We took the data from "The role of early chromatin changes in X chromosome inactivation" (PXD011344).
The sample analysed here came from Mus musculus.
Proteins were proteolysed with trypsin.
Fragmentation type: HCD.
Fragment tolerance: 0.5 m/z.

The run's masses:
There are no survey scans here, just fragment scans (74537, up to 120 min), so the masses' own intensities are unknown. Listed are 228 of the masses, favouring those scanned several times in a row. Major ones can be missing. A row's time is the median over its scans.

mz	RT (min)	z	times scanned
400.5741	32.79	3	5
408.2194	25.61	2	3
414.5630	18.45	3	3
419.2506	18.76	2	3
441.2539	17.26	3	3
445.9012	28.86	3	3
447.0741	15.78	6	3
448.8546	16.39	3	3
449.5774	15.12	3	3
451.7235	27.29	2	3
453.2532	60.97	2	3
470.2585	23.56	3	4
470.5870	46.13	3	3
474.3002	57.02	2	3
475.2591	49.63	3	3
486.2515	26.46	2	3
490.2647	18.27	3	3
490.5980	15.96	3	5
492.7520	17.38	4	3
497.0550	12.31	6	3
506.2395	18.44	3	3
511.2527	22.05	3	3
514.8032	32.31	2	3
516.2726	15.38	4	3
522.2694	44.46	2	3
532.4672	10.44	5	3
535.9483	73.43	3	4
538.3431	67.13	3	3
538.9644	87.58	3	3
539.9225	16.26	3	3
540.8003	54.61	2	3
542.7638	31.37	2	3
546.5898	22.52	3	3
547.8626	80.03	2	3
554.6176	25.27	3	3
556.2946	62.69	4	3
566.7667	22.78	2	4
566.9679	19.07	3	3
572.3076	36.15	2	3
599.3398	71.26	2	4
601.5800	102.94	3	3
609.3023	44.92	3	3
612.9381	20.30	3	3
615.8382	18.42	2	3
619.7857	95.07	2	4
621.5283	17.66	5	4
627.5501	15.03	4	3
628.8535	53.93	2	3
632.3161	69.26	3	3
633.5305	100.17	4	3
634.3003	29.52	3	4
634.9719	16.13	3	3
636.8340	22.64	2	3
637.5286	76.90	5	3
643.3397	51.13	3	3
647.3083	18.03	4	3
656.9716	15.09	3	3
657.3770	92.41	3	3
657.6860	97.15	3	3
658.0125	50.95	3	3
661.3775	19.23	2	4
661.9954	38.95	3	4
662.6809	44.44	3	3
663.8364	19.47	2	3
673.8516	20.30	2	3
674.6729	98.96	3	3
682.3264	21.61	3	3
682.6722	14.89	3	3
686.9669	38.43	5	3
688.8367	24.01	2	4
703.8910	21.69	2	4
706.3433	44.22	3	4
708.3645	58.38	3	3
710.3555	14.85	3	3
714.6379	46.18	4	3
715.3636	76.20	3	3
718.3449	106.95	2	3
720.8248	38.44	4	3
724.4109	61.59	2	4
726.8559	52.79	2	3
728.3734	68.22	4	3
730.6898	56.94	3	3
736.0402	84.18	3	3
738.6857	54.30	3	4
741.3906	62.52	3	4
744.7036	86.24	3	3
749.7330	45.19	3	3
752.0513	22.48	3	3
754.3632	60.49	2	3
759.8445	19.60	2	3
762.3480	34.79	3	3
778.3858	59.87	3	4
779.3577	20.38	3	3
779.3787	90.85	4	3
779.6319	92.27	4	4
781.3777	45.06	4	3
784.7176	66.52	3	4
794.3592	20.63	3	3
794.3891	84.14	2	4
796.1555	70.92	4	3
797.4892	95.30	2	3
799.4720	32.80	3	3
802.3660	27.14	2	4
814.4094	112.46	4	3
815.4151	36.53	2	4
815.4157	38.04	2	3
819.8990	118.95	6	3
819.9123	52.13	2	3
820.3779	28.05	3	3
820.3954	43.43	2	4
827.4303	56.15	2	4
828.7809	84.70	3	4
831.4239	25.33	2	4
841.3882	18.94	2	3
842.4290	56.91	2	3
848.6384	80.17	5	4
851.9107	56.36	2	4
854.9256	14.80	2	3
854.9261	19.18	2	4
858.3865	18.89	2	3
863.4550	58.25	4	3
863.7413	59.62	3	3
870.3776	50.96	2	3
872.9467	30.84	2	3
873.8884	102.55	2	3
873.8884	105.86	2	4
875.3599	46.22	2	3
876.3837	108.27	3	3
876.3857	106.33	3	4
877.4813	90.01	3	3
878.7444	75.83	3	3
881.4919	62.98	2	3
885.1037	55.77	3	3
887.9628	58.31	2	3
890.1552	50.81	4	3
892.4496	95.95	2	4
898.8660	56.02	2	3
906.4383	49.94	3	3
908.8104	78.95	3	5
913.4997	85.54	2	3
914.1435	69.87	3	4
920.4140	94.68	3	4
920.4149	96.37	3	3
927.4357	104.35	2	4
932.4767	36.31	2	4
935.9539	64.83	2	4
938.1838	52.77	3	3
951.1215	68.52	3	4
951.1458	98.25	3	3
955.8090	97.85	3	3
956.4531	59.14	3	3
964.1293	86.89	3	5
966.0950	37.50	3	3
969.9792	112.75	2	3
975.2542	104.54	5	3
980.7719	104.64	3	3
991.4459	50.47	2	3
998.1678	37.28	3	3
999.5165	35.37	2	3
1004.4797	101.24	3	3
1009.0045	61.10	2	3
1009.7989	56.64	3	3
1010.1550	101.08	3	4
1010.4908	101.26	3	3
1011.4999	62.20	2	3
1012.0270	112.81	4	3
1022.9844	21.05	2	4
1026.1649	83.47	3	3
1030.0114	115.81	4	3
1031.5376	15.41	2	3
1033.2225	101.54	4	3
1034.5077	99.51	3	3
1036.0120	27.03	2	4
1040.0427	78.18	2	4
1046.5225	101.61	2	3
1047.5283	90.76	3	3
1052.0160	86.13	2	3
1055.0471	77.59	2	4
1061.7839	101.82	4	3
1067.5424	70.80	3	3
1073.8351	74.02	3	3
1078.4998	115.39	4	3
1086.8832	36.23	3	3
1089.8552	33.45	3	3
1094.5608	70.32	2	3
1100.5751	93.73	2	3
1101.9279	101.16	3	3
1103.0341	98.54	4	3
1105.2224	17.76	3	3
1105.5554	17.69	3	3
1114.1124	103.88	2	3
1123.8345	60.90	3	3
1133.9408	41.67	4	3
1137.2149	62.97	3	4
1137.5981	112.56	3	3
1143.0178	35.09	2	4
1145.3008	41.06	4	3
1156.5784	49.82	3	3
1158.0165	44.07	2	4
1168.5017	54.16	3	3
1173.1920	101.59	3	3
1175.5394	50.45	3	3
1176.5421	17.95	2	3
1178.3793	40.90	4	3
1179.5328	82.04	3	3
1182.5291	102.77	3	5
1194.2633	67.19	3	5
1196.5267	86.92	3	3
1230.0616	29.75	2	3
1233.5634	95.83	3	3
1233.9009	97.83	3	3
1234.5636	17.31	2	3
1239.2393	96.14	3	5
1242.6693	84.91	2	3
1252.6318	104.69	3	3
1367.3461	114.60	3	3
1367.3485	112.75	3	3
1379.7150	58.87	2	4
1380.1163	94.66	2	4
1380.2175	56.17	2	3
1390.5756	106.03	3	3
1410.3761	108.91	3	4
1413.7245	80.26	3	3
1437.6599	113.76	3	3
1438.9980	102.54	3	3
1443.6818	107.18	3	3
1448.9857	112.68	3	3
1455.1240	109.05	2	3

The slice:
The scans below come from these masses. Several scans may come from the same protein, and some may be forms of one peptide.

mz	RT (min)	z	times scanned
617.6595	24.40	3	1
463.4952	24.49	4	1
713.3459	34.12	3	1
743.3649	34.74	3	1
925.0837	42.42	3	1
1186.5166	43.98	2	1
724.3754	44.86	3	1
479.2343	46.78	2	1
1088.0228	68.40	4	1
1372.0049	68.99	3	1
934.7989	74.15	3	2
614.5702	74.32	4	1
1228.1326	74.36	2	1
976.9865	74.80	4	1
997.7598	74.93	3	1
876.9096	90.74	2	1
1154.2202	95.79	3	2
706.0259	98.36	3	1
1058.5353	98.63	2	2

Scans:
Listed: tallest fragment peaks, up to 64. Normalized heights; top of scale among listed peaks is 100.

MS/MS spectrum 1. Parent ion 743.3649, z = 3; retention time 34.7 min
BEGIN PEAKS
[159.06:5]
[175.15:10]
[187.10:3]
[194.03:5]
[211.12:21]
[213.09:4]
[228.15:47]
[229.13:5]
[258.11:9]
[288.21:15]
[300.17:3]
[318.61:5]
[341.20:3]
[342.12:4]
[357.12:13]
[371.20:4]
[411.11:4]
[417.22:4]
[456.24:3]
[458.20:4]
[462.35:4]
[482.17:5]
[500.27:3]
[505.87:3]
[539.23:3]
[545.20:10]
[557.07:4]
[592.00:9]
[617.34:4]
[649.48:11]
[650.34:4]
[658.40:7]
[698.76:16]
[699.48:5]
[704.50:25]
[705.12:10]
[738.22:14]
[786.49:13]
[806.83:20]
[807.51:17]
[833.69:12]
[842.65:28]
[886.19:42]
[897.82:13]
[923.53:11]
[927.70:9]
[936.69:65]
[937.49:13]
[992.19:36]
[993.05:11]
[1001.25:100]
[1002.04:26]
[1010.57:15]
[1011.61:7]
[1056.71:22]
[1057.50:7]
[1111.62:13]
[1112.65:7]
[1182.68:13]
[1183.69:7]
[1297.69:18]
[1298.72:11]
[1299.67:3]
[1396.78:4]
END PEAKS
Annotation: 175.15 (y_1) | 288.21 (y_2) | 417.22 (y_3) | 658.40 (y_5) | 786.49 (y_6) | 923.53 (y_7) | 462.35 (y_7^2+) | 1010.57 (y_8) | 505.87 (y_8^2+) | 1111.62 (y_9) | 1182.68 (y_10) | 592.00 (y_10^2+) | 1297.69 (y_11) | 649.48 (y_11^2+) | 1396.78 (y_12) | 698.76 (y_12^2+) | 806.83 (y_14^2+) | 886.19 (y_16^2+) | 936.69 (y_17^2+) | 1001.25 (y_18^2+) | 228.15 (b_2) | 357.12 (b_3) | 458.20 (b_4) | 927.70 (y_17-18^2+) | 992.19 (y_18-18^2+) | 211.12 (b_2-17) | 545.20 (b_5 or y_4) | 833.69 (y_15-18^2+ or b_16-18^2+) | 842.65 (y_15^2+ or b_16^2+) | 1011.61 (y_8 13C) | 1112.65 (y_9 13C) | 1183.69 (y_10 13C) | 1298.72 (y_11 13C)
Proposed peptide: VQETSAESVDATSHQLQELR (99%)
Source protein: MORC family CW-type zinc finger protein 3 (Morc3, F7BJB9)

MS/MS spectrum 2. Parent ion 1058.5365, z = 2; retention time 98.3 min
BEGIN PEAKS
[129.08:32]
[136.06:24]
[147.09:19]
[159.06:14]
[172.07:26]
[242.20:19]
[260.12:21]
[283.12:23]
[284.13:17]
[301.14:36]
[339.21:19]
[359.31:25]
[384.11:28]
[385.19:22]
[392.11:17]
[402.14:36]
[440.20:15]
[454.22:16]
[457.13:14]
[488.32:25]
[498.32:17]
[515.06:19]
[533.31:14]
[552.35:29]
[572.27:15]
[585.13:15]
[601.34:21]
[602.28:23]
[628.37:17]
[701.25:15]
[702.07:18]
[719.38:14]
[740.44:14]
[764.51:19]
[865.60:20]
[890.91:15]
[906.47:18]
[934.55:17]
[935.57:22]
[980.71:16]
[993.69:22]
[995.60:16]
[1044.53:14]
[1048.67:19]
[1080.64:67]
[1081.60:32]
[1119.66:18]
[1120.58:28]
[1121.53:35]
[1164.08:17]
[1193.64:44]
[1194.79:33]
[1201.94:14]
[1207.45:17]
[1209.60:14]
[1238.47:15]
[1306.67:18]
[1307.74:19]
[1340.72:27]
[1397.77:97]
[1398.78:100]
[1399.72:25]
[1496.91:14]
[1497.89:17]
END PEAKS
Annotation: 147.09 (y_1) | 260.12 (y_2) | 359.31 (y_3) | 488.32 (y_4) | 601.34 (y_5) | 764.51 (y_6) | 865.60 (y_7) | 993.69 (y_8) | 1080.64 (y_9) | 1193.64 (y_10) | 1340.72 (y_11) | 1397.77 (y_12) | 1496.91 (y_13) | 172.07 (b_2) | 301.14 (b_3) | 402.14 (b_4) | 533.31 (b_5) | 719.38 (b_7) | 129.08 (y_1-18) | 242.20 (y_2-18) | 283.12 (b_3-18) | 384.11 (b_4-18) | 602.28 (b_6-18) | 701.25 (b_7-18) | 136.06 (imm(Y)) | 1081.60 (y_9 13C) | 1194.79 (y_10 13C) | 1398.78 (y_12 13C)
Proposed peptide: NGETMSVGFLSQTYLEVIK (99%)
Source protein: MORC family CW-type zinc finger protein 3 (Morc3, F7BJB9)

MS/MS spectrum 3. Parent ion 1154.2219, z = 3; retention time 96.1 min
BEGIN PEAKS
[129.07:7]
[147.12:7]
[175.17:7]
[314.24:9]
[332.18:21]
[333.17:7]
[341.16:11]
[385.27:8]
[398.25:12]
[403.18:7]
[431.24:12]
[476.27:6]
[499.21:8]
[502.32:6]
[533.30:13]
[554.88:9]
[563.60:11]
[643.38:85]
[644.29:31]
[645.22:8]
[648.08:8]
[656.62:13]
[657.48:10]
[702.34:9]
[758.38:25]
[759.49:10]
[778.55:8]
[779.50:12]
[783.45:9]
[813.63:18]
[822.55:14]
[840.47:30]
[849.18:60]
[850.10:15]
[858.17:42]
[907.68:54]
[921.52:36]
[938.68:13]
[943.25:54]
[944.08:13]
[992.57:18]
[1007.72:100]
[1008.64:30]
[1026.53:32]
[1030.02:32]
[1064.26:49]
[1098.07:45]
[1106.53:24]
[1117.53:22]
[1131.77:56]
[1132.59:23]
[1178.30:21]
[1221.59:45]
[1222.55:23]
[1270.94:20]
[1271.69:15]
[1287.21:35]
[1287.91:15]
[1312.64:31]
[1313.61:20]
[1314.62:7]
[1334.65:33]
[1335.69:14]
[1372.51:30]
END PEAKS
Annotation: 147.12 (y_1) | 332.18 (y_3) | 431.24 (y_4) | 643.38 (y_6) | 758.38 (y_7) | 921.52 (y_8) | 992.57 (y_9) | 1106.53 (y_10) | 1221.59 (y_11) | 1334.65 (y_12) | 1026.53 (y_19^2+) | 1287.21 (y_23^2+) | 398.25 (b_3) | 499.21 (b_4) | 1312.64 (b_11) | 822.55 (b_14^2+) | 858.17 (b_15^2+) | 907.68 (b_16^2+) | 943.25 (b_17^2+) | 1007.72 (b_18^2+) | 1064.26 (b_19^2+) | 1178.30 (b_21^2+) | 1270.94 (b_23^2+) | 129.07 (y_1-18) | 314.24 (y_3-18) | 783.45 (b_7-18) | 644.29 (y_6 13C) | 759.49 (y_7 13C) | 1222.55 (y_11 13C) | 1313.61 (b_11 13C) | 1335.69 (y_12 13C)
Proposed peptide: FLHTNSTSHTWPFSAVAELIDNAYDPDVNAK (99%)
Source protein: MORC family CW-type zinc finger protein 3 (Morc3, F7BJB9)

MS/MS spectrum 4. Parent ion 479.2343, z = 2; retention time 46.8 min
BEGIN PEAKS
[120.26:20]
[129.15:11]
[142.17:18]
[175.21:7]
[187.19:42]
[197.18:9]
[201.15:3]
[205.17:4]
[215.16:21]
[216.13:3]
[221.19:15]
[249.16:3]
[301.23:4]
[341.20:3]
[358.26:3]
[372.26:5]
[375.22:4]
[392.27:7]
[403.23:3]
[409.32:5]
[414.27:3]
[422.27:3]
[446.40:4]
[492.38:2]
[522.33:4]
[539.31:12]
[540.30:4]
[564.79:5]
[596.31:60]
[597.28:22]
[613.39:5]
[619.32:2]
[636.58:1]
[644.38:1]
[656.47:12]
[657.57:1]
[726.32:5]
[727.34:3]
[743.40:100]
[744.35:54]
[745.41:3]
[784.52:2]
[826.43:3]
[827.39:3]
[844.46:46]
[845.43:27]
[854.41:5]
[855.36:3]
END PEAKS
Annotation: 175.21 (y_1) | 392.27 (y_3) | 539.31 (y_4) | 596.31 (y_5) | 743.40 (y_6) | 372.26 (y_6^2+) | 844.46 (y_7) | 215.16 (b_2) | 375.22 (y_3-17) | 522.33 (y_4-17) | 726.32 (y_6-17) | 826.43 (y_7-18) | 197.18 (b_2-18) | 187.19 (a_2) | 120.26 (imm(F)) | 540.30 (y_4 13C) | 597.28 (y_5 13C) | 727.34 (y_6-17 13C) | 744.35 (y_6 13C) | 845.43 (y_7 13C)
Proposed peptide: ITFGFNCR (99%)
Source protein: MORC family CW-type zinc finger protein 3 (Morc3, F7BJB9)

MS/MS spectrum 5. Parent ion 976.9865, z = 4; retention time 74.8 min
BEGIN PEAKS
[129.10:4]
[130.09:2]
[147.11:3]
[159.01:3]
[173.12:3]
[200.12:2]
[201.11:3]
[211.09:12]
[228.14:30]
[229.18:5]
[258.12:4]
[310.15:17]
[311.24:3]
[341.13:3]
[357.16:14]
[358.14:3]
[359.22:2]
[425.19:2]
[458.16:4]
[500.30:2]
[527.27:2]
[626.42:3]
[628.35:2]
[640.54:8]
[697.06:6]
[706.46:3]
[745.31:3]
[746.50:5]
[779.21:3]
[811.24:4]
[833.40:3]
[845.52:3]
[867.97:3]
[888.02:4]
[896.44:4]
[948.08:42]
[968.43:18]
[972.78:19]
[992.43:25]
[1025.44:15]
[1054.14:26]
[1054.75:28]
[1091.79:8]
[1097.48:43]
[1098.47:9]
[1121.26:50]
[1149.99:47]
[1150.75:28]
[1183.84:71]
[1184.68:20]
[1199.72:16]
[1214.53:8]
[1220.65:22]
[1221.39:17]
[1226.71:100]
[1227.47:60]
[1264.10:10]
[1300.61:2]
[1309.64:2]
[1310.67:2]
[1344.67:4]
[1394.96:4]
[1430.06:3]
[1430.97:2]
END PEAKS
Annotation: 147.11 (y_1) | 310.15 (y_2) | 425.19 (y_3) | 1054.14 (y_27^3+) | 1149.99 (y_30^3+) | 1226.71 (y_32^3+) | 228.14 (b_2) | 357.16 (b_3) | 458.16 (b_4) | 745.31 (b_7) | 129.10 (y_1-18) | 211.09 (b_2-17) | 527.27 (b_5-18) | 200.12 (a_2) | 1220.65 (y_32-18^3+ or y_32-17^3+) | 358.14 (b_3 13C)
Proposed peptide: VQETSAESVDATSHQLQELRSELLVVTQERDDYK via the M+1 peak (75%)
Source protein: MORC family CW-type zinc finger protein 3 (Morc3, F7BJB9), if the peptide is right

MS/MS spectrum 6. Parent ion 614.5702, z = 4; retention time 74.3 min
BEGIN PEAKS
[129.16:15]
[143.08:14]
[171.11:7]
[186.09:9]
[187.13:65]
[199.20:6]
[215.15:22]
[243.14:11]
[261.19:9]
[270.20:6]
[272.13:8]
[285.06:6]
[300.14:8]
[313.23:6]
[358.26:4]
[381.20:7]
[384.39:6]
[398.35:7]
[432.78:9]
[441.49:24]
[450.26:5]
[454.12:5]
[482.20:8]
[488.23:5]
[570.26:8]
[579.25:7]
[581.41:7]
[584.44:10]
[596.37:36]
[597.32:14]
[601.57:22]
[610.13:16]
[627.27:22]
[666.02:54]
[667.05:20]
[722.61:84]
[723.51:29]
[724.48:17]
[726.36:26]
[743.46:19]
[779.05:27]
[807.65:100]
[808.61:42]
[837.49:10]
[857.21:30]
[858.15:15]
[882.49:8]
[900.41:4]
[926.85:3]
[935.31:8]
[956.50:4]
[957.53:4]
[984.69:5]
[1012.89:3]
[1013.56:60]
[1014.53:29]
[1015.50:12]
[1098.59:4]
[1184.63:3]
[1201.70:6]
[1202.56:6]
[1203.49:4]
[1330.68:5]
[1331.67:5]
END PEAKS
Annotation: 261.19 (y_2) | 398.35 (y_3) | 596.37 (y_5) | 837.49 (y_7) | 1098.59 (y_9) | 1201.70 (y_10) | 601.57 (y_10^2+) | 1330.68 (y_11) | 666.02 (y_11^2+) | 722.61 (y_12^2+) | 779.05 (y_13^2+) | 807.65 (y_14^2+) | 857.21 (y_15^2+) | 935.31 (y_17^2+) | 186.09 (b_2) | 300.14 (b_3) | 488.23 (b_5) | 743.46 (b_8) | 129.16 (y_1-18) | 243.14 (y_2-18) | 381.20 (y_3-17) | 579.25 (y_5-17) | 1184.63 (y_10-17) | 570.26 (b_6-17) | 627.27 (b_7-17) | 726.36 (b_8-17) | 882.49 (b_10-17) | 272.13 (a_3) | 610.13 (prec-18^4+) | 597.32 (y_5 13C)
Proposed peptide: ANNMGVGVVGIIECNFLKPTHNK (99%)
Source protein: MORC family CW-type zinc finger protein 3 (Morc3, F7BJB9)

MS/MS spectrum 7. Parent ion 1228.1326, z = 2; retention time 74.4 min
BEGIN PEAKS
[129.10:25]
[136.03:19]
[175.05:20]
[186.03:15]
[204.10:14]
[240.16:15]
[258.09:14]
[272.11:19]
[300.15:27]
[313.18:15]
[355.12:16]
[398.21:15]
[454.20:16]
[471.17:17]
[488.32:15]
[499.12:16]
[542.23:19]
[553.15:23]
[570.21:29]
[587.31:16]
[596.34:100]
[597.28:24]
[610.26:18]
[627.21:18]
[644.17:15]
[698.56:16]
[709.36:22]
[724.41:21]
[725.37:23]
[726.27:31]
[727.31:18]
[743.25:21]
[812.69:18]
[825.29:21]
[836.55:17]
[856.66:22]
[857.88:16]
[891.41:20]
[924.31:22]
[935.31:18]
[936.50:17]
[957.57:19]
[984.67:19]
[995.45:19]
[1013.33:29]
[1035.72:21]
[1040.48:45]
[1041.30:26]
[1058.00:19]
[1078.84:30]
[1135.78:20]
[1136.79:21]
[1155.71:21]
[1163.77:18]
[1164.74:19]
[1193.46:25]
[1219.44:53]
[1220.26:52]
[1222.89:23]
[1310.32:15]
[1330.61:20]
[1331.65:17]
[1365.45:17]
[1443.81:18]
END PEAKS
The same neutral mass as scan 6, in a different charge state and at about the same time. Shared peaks include scan 6's b_2, b_3, b_5, b_8, y_3, y_5, y_11 and y_17^2+.
Annotation: 398.21 (y_3) | 499.12 (y_4) | 596.34 (y_5) | 724.41 (y_6) | 984.67 (y_8) | 1330.61 (y_11) | 1443.81 (y_12) | 935.31 (y_17^2+) | 1013.33 (y_19^2+) | 1078.84 (y_20^2+) | 1135.78 (y_21^2+) | 186.03 (b_2) | 300.15 (b_3) | 488.32 (b_5) | 587.31 (b_6) | 644.17 (b_7) | 743.25 (b_8) | 129.10 (y_1-18) | 471.17 (b_5-17) | 570.21 (b_6-17) | 627.21 (b_7-17) | 725.37 (b_8-18) | 726.27 (b_8-17) | 825.29 (b_9-17) | 995.45 (b_11-17) | 272.11 (a_3) | 1219.44 (prec-18^2+) | 597.28 (y_5 13C) | 727.31 (b_8-17 13C) | 1331.65 (y_11 13C)
Proposed peptide: ANNMGVGVVGIIECNFLKPTHNK (99%)
Source protein: MORC family CW-type zinc finger protein 3 (Morc3, F7BJB9)

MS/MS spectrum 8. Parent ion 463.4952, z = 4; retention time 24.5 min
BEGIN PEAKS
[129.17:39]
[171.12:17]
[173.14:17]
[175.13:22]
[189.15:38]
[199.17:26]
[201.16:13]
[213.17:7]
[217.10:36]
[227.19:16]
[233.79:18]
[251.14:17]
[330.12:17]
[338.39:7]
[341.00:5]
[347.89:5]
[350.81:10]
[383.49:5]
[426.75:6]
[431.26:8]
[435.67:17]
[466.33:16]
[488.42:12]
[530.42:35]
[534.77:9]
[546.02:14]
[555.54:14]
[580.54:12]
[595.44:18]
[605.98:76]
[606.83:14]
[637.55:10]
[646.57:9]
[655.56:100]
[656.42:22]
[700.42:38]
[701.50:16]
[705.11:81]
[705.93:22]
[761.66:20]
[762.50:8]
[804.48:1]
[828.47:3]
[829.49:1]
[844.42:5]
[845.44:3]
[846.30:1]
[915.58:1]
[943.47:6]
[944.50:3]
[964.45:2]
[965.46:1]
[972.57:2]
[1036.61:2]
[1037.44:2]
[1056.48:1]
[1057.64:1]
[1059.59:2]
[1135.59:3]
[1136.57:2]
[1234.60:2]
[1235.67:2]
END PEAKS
Annotation: 175.13 (y_1) | 466.33 (y_3) | 233.79 (y_3^2+) | 555.54 (y_8^2+) | 605.98 (y_9^2+) | 655.56 (y_10^2+) | 705.11 (y_11^2+) | 761.66 (y_12^2+) | 546.02 (y_13^3+) | 217.10 (b_2) | 330.12 (b_3) | 435.67 (b_8^2+) | 646.57 (y_10-18^2+) | 199.17 (b_2-18) | 189.15 (a_2)
Proposed peptide: SELLVVTQERDDYKR (99%)
Source protein: MORC family CW-type zinc finger protein 3 (Morc3, F7BJB9)

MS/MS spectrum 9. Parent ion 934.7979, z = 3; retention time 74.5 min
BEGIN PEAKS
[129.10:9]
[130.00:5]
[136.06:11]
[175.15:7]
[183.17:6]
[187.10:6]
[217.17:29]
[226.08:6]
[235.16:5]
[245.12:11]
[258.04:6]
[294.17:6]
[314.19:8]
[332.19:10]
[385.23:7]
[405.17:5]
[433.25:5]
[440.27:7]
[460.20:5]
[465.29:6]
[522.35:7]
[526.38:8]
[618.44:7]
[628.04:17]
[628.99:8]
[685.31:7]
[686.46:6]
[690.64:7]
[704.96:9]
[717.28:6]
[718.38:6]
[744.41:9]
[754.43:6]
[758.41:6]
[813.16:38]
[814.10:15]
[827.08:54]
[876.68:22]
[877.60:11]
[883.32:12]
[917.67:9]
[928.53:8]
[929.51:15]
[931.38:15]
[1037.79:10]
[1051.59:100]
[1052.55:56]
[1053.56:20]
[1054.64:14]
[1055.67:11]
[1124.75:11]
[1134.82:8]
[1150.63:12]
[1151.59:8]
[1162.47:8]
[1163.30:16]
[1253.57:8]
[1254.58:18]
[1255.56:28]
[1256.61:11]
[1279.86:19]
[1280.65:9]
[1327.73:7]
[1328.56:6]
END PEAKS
Annotation: 294.17 (y_2) | 465.29 (y_4) | 522.35 (y_5) | 685.31 (y_6) | 1051.59 (y_10) | 526.38 (y_10^2+) | 1150.63 (y_11) | 1162.47 (y_22^2+) | 1279.86 (y_24^2+) | 245.12 (b_2) | 332.19 (b_3) | 758.41 (b_14^2+) | 827.08 (b_15^2+) | 876.68 (b_16^2+) | 1255.56 (b_24^2+) | 129.10 (y_1-18) | 314.19 (b_3-18) | 217.17 (a_2) | 136.06 (imm(Y)) | 1052.55 (y_10 13C) | 1151.59 (y_11 13C)
Proposed peptide: MLSFGFSDKVTMNGHVPVGLYGNGFK (90%)
Source protein: MORC family CW-type zinc finger protein 3 (Morc3, F7BJB9)

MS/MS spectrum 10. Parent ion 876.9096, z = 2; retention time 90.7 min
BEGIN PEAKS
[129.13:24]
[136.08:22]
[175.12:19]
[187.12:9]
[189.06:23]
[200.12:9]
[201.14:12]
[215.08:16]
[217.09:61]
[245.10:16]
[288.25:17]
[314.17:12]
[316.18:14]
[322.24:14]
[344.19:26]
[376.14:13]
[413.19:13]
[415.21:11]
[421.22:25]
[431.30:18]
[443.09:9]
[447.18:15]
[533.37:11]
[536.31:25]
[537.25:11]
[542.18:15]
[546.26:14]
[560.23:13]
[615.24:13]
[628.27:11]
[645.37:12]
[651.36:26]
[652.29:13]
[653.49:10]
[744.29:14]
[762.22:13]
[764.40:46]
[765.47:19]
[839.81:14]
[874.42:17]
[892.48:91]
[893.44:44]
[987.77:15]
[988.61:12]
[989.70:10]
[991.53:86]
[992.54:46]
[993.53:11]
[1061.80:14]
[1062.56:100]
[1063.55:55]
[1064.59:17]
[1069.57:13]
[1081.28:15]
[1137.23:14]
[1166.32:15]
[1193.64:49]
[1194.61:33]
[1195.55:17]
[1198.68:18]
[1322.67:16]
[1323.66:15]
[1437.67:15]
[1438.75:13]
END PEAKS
Annotation: 175.12 (y_1) | 322.24 (y_2) | 421.22 (y_3) | 536.31 (y_4) | 651.36 (y_5) | 764.40 (y_6) | 892.48 (y_7) | 991.53 (y_8) | 1062.56 (y_9) | 1193.64 (y_10) | 1322.67 (y_11) | 1437.67 (y_12) | 217.09 (b_2) | 316.18 (b_3) | 431.30 (b_4) | 560.23 (b_5) | 762.22 (b_7) | 874.42 (y_7-18) | 413.19 (b_4-18) | 542.18 (b_5-18) | 744.29 (b_7-18) | 189.06 (a_2) | 288.25 (a_3) | 537.25 (y_4 13C) | 652.29 (y_5 13C) | 765.47 (y_6 13C) | 893.44 (y_7 13C) | 992.54 (y_8 13C) | 1063.55 (y_9 13C) | 1194.61 (y_10 13C) | 1323.66 (y_11 13C) | 1438.75 (y_12 13C)
Proposed peptide: SEVDEMAVQLDDVFR (99%)
Source protein: MORC family CW-type zinc finger protein 3 (Morc3, F7BJB9)

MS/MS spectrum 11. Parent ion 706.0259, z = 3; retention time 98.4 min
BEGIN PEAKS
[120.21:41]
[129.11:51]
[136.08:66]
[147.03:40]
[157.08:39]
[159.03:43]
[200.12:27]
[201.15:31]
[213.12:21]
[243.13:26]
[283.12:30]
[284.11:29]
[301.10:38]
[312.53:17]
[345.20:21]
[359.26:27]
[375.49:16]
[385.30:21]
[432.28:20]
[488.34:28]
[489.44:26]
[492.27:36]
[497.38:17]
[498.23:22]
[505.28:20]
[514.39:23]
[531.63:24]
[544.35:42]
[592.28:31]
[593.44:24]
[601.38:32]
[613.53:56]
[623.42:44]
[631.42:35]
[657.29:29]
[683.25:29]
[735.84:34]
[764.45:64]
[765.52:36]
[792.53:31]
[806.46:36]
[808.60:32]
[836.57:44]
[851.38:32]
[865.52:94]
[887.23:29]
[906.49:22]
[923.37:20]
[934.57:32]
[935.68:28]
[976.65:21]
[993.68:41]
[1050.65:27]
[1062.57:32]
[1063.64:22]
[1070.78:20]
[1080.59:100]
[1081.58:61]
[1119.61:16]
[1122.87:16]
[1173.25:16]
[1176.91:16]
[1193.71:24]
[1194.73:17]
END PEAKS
The same neutral mass as scan 2, at another charge and at about the same time. Shared peaks include that scan's y_3, y_4, y_5, y_6, y_7, y_8, y_9 and y_10.
Annotation: 147.03 (y_1) | 359.26 (y_3) | 488.34 (y_4) | 601.38 (y_5) | 764.45 (y_6) | 865.52 (y_7) | 993.68 (y_8) | 497.38 (y_8^2+) | 1080.59 (y_9) | 1193.71 (y_10) | 792.53 (y_14^2+) | 301.10 (b_3) | 923.37 (b_9) | 129.11 (y_1-18) | 243.13 (y_2-17) | 283.12 (b_3-18) | 120.21 (imm(F)) | 136.08 (imm(Y)) | 765.52 (y_6 13C) | 1081.58 (y_9 13C) | 1194.73 (y_10 13C)
Proposed peptide: NGETMSVGFLSQTYLEVIK (99%)
Source protein: MORC family CW-type zinc finger protein 3 (Morc3, F7BJB9)

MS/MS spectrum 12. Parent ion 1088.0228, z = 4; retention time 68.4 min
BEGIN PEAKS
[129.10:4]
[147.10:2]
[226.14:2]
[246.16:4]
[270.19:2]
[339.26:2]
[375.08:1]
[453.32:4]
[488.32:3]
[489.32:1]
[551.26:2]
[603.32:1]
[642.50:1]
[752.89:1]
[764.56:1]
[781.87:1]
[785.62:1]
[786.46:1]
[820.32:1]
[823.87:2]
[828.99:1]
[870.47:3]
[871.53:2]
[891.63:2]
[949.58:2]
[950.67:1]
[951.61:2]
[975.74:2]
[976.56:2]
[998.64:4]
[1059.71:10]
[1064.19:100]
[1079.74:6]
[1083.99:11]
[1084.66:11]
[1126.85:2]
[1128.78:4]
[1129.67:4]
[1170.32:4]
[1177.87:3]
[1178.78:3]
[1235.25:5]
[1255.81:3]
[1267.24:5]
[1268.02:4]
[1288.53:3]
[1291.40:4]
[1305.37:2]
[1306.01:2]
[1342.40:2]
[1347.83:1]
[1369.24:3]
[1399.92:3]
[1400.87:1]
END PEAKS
Annotation: 147.10 (y_1) | 246.16 (y_2) | 488.32 (y_4) | 870.47 (y_8) | 998.64 (y_9) | 1342.40 (y_24^2+) | 1267.24 (y_34^3+) | 1177.87 (b_20^2+) | 1291.40 (b_22^2+) | 339.26 (b_3-98) | 453.32 (b_4-98) | 1079.74 (b_19-98^2+) | 1369.24 (b_37-98^3+) | 489.32 (y_4 13C) | 871.53 (y_8 13C)
Proposed peptide: RLS(ph)NPPVENSSYKNDDDEDVIILEENSTPKPAVDLEVK (35%); or RLSNPPVENS(ph)SYKNDDDEDVIILEENSTPKPAVDLEVK (15%); or RLSNPPVENSS(ph)YKNDDDEDVIILEENSTPKPAVDLEVK (15%); or RLSNPPVENSSY(ph)KNDDDEDVIILEENSTPKPAVDLEVK (10%)
The fragments leave the site open.
Source protein: MORC family CW-type zinc finger protein 3 (Morc3, F7BJB9), if the peptide is right

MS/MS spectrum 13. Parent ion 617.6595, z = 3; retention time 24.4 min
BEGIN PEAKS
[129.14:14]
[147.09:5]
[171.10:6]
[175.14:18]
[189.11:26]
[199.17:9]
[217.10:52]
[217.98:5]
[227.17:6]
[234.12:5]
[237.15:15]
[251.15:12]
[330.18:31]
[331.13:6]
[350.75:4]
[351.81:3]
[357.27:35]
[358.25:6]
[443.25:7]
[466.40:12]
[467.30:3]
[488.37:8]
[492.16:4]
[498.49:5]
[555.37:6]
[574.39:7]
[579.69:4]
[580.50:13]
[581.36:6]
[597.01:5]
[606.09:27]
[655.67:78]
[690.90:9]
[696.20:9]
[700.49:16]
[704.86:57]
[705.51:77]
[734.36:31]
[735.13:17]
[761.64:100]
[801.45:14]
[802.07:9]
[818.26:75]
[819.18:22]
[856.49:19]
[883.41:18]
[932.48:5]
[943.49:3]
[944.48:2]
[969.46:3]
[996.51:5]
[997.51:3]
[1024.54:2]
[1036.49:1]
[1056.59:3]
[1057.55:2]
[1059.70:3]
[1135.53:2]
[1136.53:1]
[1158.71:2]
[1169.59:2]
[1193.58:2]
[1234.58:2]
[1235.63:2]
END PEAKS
Same neutral mass as scan 8, in a different charge state and at about the same time. Recurring here: scan 8's b_3, y_1, y_3, y_8^2+, y_9^2+, y_10^2+, y_11^2+ and y_12^2+.
Annotation: 175.14 (y_1) | 466.40 (y_3) | 696.20 (y_5) | 555.37 (y_8^2+) | 606.09 (y_9^2+) | 655.67 (y_10^2+) | 704.86 (y_11^2+) | 761.64 (y_12^2+) | 818.26 (y_13^2+) | 217.10 (b_2) | 330.18 (b_3) | 443.25 (b_4) | 199.17 (b_2-18) | 189.11 (a_2) | 467.30 (y_3 13C)
Proposed peptide: SELLVVTQERDDYKR (99%)
Source protein: MORC family CW-type zinc finger protein 3 (Morc3, F7BJB9)

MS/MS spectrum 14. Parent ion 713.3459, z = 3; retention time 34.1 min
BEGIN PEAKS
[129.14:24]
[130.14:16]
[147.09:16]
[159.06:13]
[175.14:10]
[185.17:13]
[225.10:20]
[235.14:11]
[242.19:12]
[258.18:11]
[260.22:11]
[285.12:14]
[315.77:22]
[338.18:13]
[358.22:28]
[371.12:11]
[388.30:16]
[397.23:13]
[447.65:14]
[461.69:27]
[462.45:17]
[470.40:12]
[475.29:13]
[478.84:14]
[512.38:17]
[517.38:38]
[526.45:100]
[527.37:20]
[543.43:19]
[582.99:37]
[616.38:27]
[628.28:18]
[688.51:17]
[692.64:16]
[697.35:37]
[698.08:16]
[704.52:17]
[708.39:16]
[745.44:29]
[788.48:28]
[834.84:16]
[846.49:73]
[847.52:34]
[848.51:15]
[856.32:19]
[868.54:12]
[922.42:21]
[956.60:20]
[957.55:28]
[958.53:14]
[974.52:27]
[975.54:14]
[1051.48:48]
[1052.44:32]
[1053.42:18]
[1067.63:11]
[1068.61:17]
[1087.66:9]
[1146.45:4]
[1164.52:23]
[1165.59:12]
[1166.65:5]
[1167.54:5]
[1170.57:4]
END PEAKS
Annotation: 147.09 (y_1) | 260.22 (y_2) | 388.30 (y_3) | 517.38 (y_4) | 616.38 (y_5) | 745.44 (y_6) | 846.49 (y_7) | 974.52 (y_8) | 1087.66 (y_9) | 225.10 (b_2) | 338.18 (b_3) | 475.29 (b_4) | 397.23 (b_7^2+) | 922.42 (b_8) | 461.69 (b_8^2+) | 1051.48 (b_9) | 526.45 (b_9^2+) | 1164.52 (b_10) | 582.99 (b_10^2+) | 697.35 (b_12^2+) | 129.14 (y_1-18) | 242.19 (y_2-18) | 1146.45 (b_10-18) | 688.51 (b_12-18^2+) | 957.55 (y_16^2+ or y_8-17) | 847.52 (y_7 13C) | 975.54 (y_8 13C) | 1052.44 (b_9 13C) | 1165.59 (b_10 13C)
Proposed peptide: SHIHSQCEELQTEVEQLK (99%)
Source protein: MORC family CW-type zinc finger protein 3 (Morc3, F7BJB9)

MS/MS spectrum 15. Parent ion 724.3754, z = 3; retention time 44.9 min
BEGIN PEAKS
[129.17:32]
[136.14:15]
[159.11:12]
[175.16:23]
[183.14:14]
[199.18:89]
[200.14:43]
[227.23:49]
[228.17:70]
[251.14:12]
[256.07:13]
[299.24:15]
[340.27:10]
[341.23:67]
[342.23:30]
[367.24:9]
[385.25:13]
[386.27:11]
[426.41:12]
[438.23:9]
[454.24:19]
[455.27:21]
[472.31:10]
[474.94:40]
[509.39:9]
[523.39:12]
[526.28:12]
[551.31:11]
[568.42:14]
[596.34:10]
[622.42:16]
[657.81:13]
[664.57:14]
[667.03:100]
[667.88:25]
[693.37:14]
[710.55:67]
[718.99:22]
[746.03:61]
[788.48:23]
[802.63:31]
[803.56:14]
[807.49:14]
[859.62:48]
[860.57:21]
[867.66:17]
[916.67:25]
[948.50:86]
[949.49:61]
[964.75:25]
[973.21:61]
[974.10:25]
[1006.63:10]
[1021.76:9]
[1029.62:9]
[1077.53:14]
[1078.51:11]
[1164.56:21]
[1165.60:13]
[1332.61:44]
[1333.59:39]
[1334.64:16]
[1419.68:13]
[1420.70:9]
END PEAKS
Annotation: 175.16 (y_1) | 948.50 (y_8) | 474.94 (y_8^2+) | 1077.53 (y_9) | 1164.56 (y_10) | 1332.61 (y_12) | 667.03 (y_12^2+) | 1419.68 (y_13) | 710.55 (y_13^2+) | 746.03 (y_14^2+) | 802.63 (y_15^2+) | 859.62 (y_16^2+) | 973.21 (y_18^2+) | 1029.62 (y_19^2+) | 227.23 (b_2) | 341.23 (b_3) | 454.24 (b_4) | 568.42 (b_5) | 657.81 (y_12-18^2+) | 551.31 (b_5-17) | 199.18 (a_2) | 426.41 (y_7^2+ or a_4) | 949.49 (y_8 13C) | 1078.51 (y_9 13C) | 1165.60 (y_10 13C) | 1333.59 (y_12 13C) | 1420.70 (y_13 13C)
Proposed peptide: IINLNLASPASEPENSSMKR (99%)
Source protein: MORC family CW-type zinc finger protein 3 (Morc3, F7BJB9)

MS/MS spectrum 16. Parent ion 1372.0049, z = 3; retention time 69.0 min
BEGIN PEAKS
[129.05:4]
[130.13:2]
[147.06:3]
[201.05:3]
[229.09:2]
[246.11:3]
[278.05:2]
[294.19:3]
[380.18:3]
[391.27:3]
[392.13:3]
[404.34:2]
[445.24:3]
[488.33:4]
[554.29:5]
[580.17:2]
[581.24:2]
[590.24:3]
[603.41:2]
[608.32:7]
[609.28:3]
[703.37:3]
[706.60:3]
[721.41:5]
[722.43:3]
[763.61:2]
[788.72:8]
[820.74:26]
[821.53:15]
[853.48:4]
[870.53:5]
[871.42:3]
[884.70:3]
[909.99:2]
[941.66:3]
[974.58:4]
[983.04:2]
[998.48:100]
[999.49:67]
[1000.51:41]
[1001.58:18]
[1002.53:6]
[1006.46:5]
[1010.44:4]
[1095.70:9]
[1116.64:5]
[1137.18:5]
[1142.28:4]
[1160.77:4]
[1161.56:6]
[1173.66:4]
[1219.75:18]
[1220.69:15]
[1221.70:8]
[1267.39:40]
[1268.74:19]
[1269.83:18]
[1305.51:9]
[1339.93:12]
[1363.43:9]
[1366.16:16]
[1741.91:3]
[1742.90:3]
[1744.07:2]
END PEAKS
Annotation: 147.06 (y_1) | 246.11 (y_2) | 488.33 (y_4) | 603.41 (y_5) | 870.53 (y_8) | 998.48 (y_9) | 1095.70 (y_10) | 941.66 (y_17^2+) | 1267.39 (y_34^3+) | 201.05 (b_2) | 608.32 (b_6) | 1010.44 (b_18^2+) | 1116.64 (b_20^2+) | 129.05 (y_1-18) | 229.09 (y_2-17) | 853.48 (y_8-17) | 590.24 (b_6-18) | 609.28 (b_6 13C) | 871.42 (y_8 13C) | 999.49 (y_9 13C)
Proposed peptide: LSNPPVENSSYKNDDDEDVIILEENSTPKPAVDLEVK via the M+1 peak (65%); or LSN(deam)PPVENSSYKNDDDEDVIILEENSTPKPAVDLEVK (5%); or LSNPPVENSSYKN(deam)DDDEDVIILEENSTPKPAVDLEVK (5%); or LSNPPVEN(deam)SSYKNDDDEDVIILEENSTPKPAVDLEVK (5%)
Source protein: MORC family CW-type zinc finger protein 3 (Morc3, F7BJB9)

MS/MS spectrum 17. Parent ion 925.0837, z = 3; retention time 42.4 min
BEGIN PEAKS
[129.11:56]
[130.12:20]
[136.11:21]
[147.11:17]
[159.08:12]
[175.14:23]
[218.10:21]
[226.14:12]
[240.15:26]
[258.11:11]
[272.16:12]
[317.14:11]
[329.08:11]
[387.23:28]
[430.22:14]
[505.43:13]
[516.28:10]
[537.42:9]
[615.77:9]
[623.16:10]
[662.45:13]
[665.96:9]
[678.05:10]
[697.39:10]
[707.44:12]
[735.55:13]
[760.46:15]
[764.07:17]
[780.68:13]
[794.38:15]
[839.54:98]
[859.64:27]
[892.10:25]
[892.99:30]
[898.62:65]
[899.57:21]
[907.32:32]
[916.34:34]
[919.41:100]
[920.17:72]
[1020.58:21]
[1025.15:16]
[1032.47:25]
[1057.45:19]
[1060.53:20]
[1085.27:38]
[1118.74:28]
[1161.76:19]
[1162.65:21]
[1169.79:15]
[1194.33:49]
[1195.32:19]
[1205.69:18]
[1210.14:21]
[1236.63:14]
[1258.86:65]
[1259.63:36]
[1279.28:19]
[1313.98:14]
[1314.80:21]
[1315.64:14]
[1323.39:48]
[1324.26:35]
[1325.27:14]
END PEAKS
Annotation: 147.11 (y_1) | 218.10 (y_2) | 505.43 (y_5) | 707.44 (y_7) | 794.38 (y_8) | 907.32 (y_9) | 898.62 (y_18^2+) | 1020.58 (y_20^2+) | 1085.27 (y_21^2+) | 1194.33 (y_23^2+) | 1258.86 (y_24^2+) | 1323.39 (y_25^2+) | 258.11 (b_2) | 387.23 (b_3) | 623.16 (b_17^3+) | 129.11 (y_1-18) | 430.22 (y_4-18) | 1162.65 (y_12-18) | 240.15 (b_2-18) | 1025.15 (b_19-18^2+) | 1313.98 (b_25^2+ or y_25-18^2+) | 919.41 (prec-18^3+)
Proposed peptide: KEESMEEDMGVRN(deam)GTATLSCVGTEAK (80%)
Source protein: MORC family CW-type zinc finger protein 3 (Morc3, F7BJB9), if the peptide is right

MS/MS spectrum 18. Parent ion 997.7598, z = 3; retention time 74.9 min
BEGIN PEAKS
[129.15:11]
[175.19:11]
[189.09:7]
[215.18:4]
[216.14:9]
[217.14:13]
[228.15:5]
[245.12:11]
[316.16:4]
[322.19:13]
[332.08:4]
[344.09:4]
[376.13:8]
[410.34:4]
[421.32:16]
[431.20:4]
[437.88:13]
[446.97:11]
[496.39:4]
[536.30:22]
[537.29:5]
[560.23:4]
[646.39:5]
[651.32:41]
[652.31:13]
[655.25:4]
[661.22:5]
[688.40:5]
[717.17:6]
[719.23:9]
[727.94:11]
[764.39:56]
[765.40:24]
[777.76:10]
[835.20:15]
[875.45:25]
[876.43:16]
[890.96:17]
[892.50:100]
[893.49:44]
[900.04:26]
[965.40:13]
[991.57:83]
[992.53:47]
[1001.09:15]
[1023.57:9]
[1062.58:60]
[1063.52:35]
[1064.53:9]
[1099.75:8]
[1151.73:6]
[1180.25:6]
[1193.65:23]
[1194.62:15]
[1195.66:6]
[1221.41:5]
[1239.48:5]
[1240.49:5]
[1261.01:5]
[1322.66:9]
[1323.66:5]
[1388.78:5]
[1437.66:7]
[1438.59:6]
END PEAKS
Annotation: 175.19 (y_1) | 322.19 (y_2) | 421.32 (y_3) | 536.30 (y_4) | 651.32 (y_5) | 764.39 (y_6) | 892.50 (y_7) | 446.97 (y_7^2+) | 991.57 (y_8) | 496.39 (y_8^2+) | 1062.58 (y_9) | 1193.65 (y_21^2+) | 217.14 (b_2) | 965.40 (b_18^2+) | 1001.09 (b_19^2+) | 875.45 (y_7-17) | 189.09 (a_2) | 537.29 (y_4 13C) | 652.31 (y_5 13C) | 765.40 (y_6 13C) | 876.43 (y_7-17 13C) | 893.49 (y_7 13C) | 1063.52 (y_9 13C)
Proposed peptide: SECSQASCTE(-h2o)SKSEVDEM(ox)AVQLDDVFR (30%); or SECSQASCT(-h2o)ESKSEVDEM(ox)AVQLDDVFR (25%); or SECSQAS(-h2o)CTESKSEVDEM(ox)AVQLDDVFR (25%)
The fragments leave the site open.
Source protein: MORC family CW-type zinc finger protein 3 (Morc3, F7BJB9), if the peptide is right

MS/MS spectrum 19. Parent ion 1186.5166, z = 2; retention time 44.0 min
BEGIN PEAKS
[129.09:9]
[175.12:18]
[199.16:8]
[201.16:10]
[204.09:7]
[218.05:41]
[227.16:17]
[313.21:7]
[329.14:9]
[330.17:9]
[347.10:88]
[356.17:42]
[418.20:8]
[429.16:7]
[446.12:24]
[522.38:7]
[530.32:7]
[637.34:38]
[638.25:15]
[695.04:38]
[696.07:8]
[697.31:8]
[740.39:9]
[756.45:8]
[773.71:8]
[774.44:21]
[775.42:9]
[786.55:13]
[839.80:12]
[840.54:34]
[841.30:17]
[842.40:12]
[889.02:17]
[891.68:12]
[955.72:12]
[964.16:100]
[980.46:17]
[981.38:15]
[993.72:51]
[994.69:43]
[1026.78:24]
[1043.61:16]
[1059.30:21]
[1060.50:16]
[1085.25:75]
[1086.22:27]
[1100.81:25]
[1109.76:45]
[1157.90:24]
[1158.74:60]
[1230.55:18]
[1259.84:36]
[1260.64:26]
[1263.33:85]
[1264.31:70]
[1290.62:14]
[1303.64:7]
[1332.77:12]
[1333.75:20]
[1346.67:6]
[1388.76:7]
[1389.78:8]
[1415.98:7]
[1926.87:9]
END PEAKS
Annotation: 637.34 (y_5) | 774.44 (y_6) | 1230.55 (y_10) | 786.55 (y_13^2+) | 1926.87 (y_16) | 964.16 (y_16^2+) | 218.05 (b_2) | 347.10 (b_3) | 446.12 (b_4) | 129.09 (y_1-18) | 522.38 (y_4-18) | 756.45 (y_6-18) | 201.16 (b_2-17) | 329.14 (b_3-18) | 330.17 (b_3-17) | 429.16 (b_4-17) | 418.20 (a_4) | 638.25 (y_5 13C) | 775.42 (y_6 13C)
Proposed peptide: NCEVPEEPEDEDLVHPTYEK (90%)
Source protein: MORC family CW-type zinc finger protein 3 (Morc3, F7BJB9)

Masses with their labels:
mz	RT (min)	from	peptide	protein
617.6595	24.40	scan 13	SELLVVTQERDDYKR	Morc3
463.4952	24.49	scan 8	SELLVVTQERDDYKR	Morc3
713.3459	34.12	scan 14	SHIHSQCEELQTEVEQLK	Morc3
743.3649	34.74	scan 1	VQETSAESVDATSHQLQELR	Morc3
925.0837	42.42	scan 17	KEESMEEDMGVRN(deam)GTATLSCVGTEAK (uncertain)	Morc3, if the peptide is right
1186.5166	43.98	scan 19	NCEVPEEPEDEDLVHPTYEK	Morc3
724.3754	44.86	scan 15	IINLNLASPASEPENSSMKR	Morc3
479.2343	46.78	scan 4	ITFGFNCR	Morc3
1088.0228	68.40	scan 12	RLS(ph)NPPVENSSYKNDDDEDVIILEENSTPKPAVDLEVK (only a guess)	Morc3, if the peptide is right
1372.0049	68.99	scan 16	LSNPPVENSSYKNDDDEDVIILEENSTPKPAVDLEVK via the M+1 peak (modification uncertain)	Morc3
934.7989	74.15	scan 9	MLSFGFSDKVTMNGHVPVGLYGNGFK	Morc3
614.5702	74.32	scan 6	ANNMGVGVVGIIECNFLKPTHNK	Morc3
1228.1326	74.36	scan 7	ANNMGVGVVGIIECNFLKPTHNK	Morc3
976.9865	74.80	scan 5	VQETSAESVDATSHQLQELRSELLVVTQERDDYK via the M+1 peak (uncertain)	Morc3, if the peptide is right
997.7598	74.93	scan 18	SECSQASCTE(-h2o)SKSEVDEM(ox)AVQLDDVFR (only a guess)	Morc3, if the peptide is right
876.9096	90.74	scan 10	SEVDEMAVQLDDVFR	Morc3
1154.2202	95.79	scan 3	FLHTNSTSHTWPFSAVAELIDNAYDPDVNAK	Morc3
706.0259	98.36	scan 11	NGETMSVGFLSQTYLEVIK	Morc3
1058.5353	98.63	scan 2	NGETMSVGFLSQTYLEVIK	Morc3

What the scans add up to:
- Scans 1, 2, 3, 4, 6, 7, 8, 9, 10, 11, 13, 14, 15, 16 and 19: 12 peptides of MORC family CW-type zinc finger protein 3 (Morc3, F7BJB9). These scans cover residues 18-48, 80-105, 121-139, 301-308, 336-358, 445-464, 527-546, 562-598, 684-718, 810-824 and 848-865 of its 942 residues. Scans 5, 12, 17 and 18 may belong here too.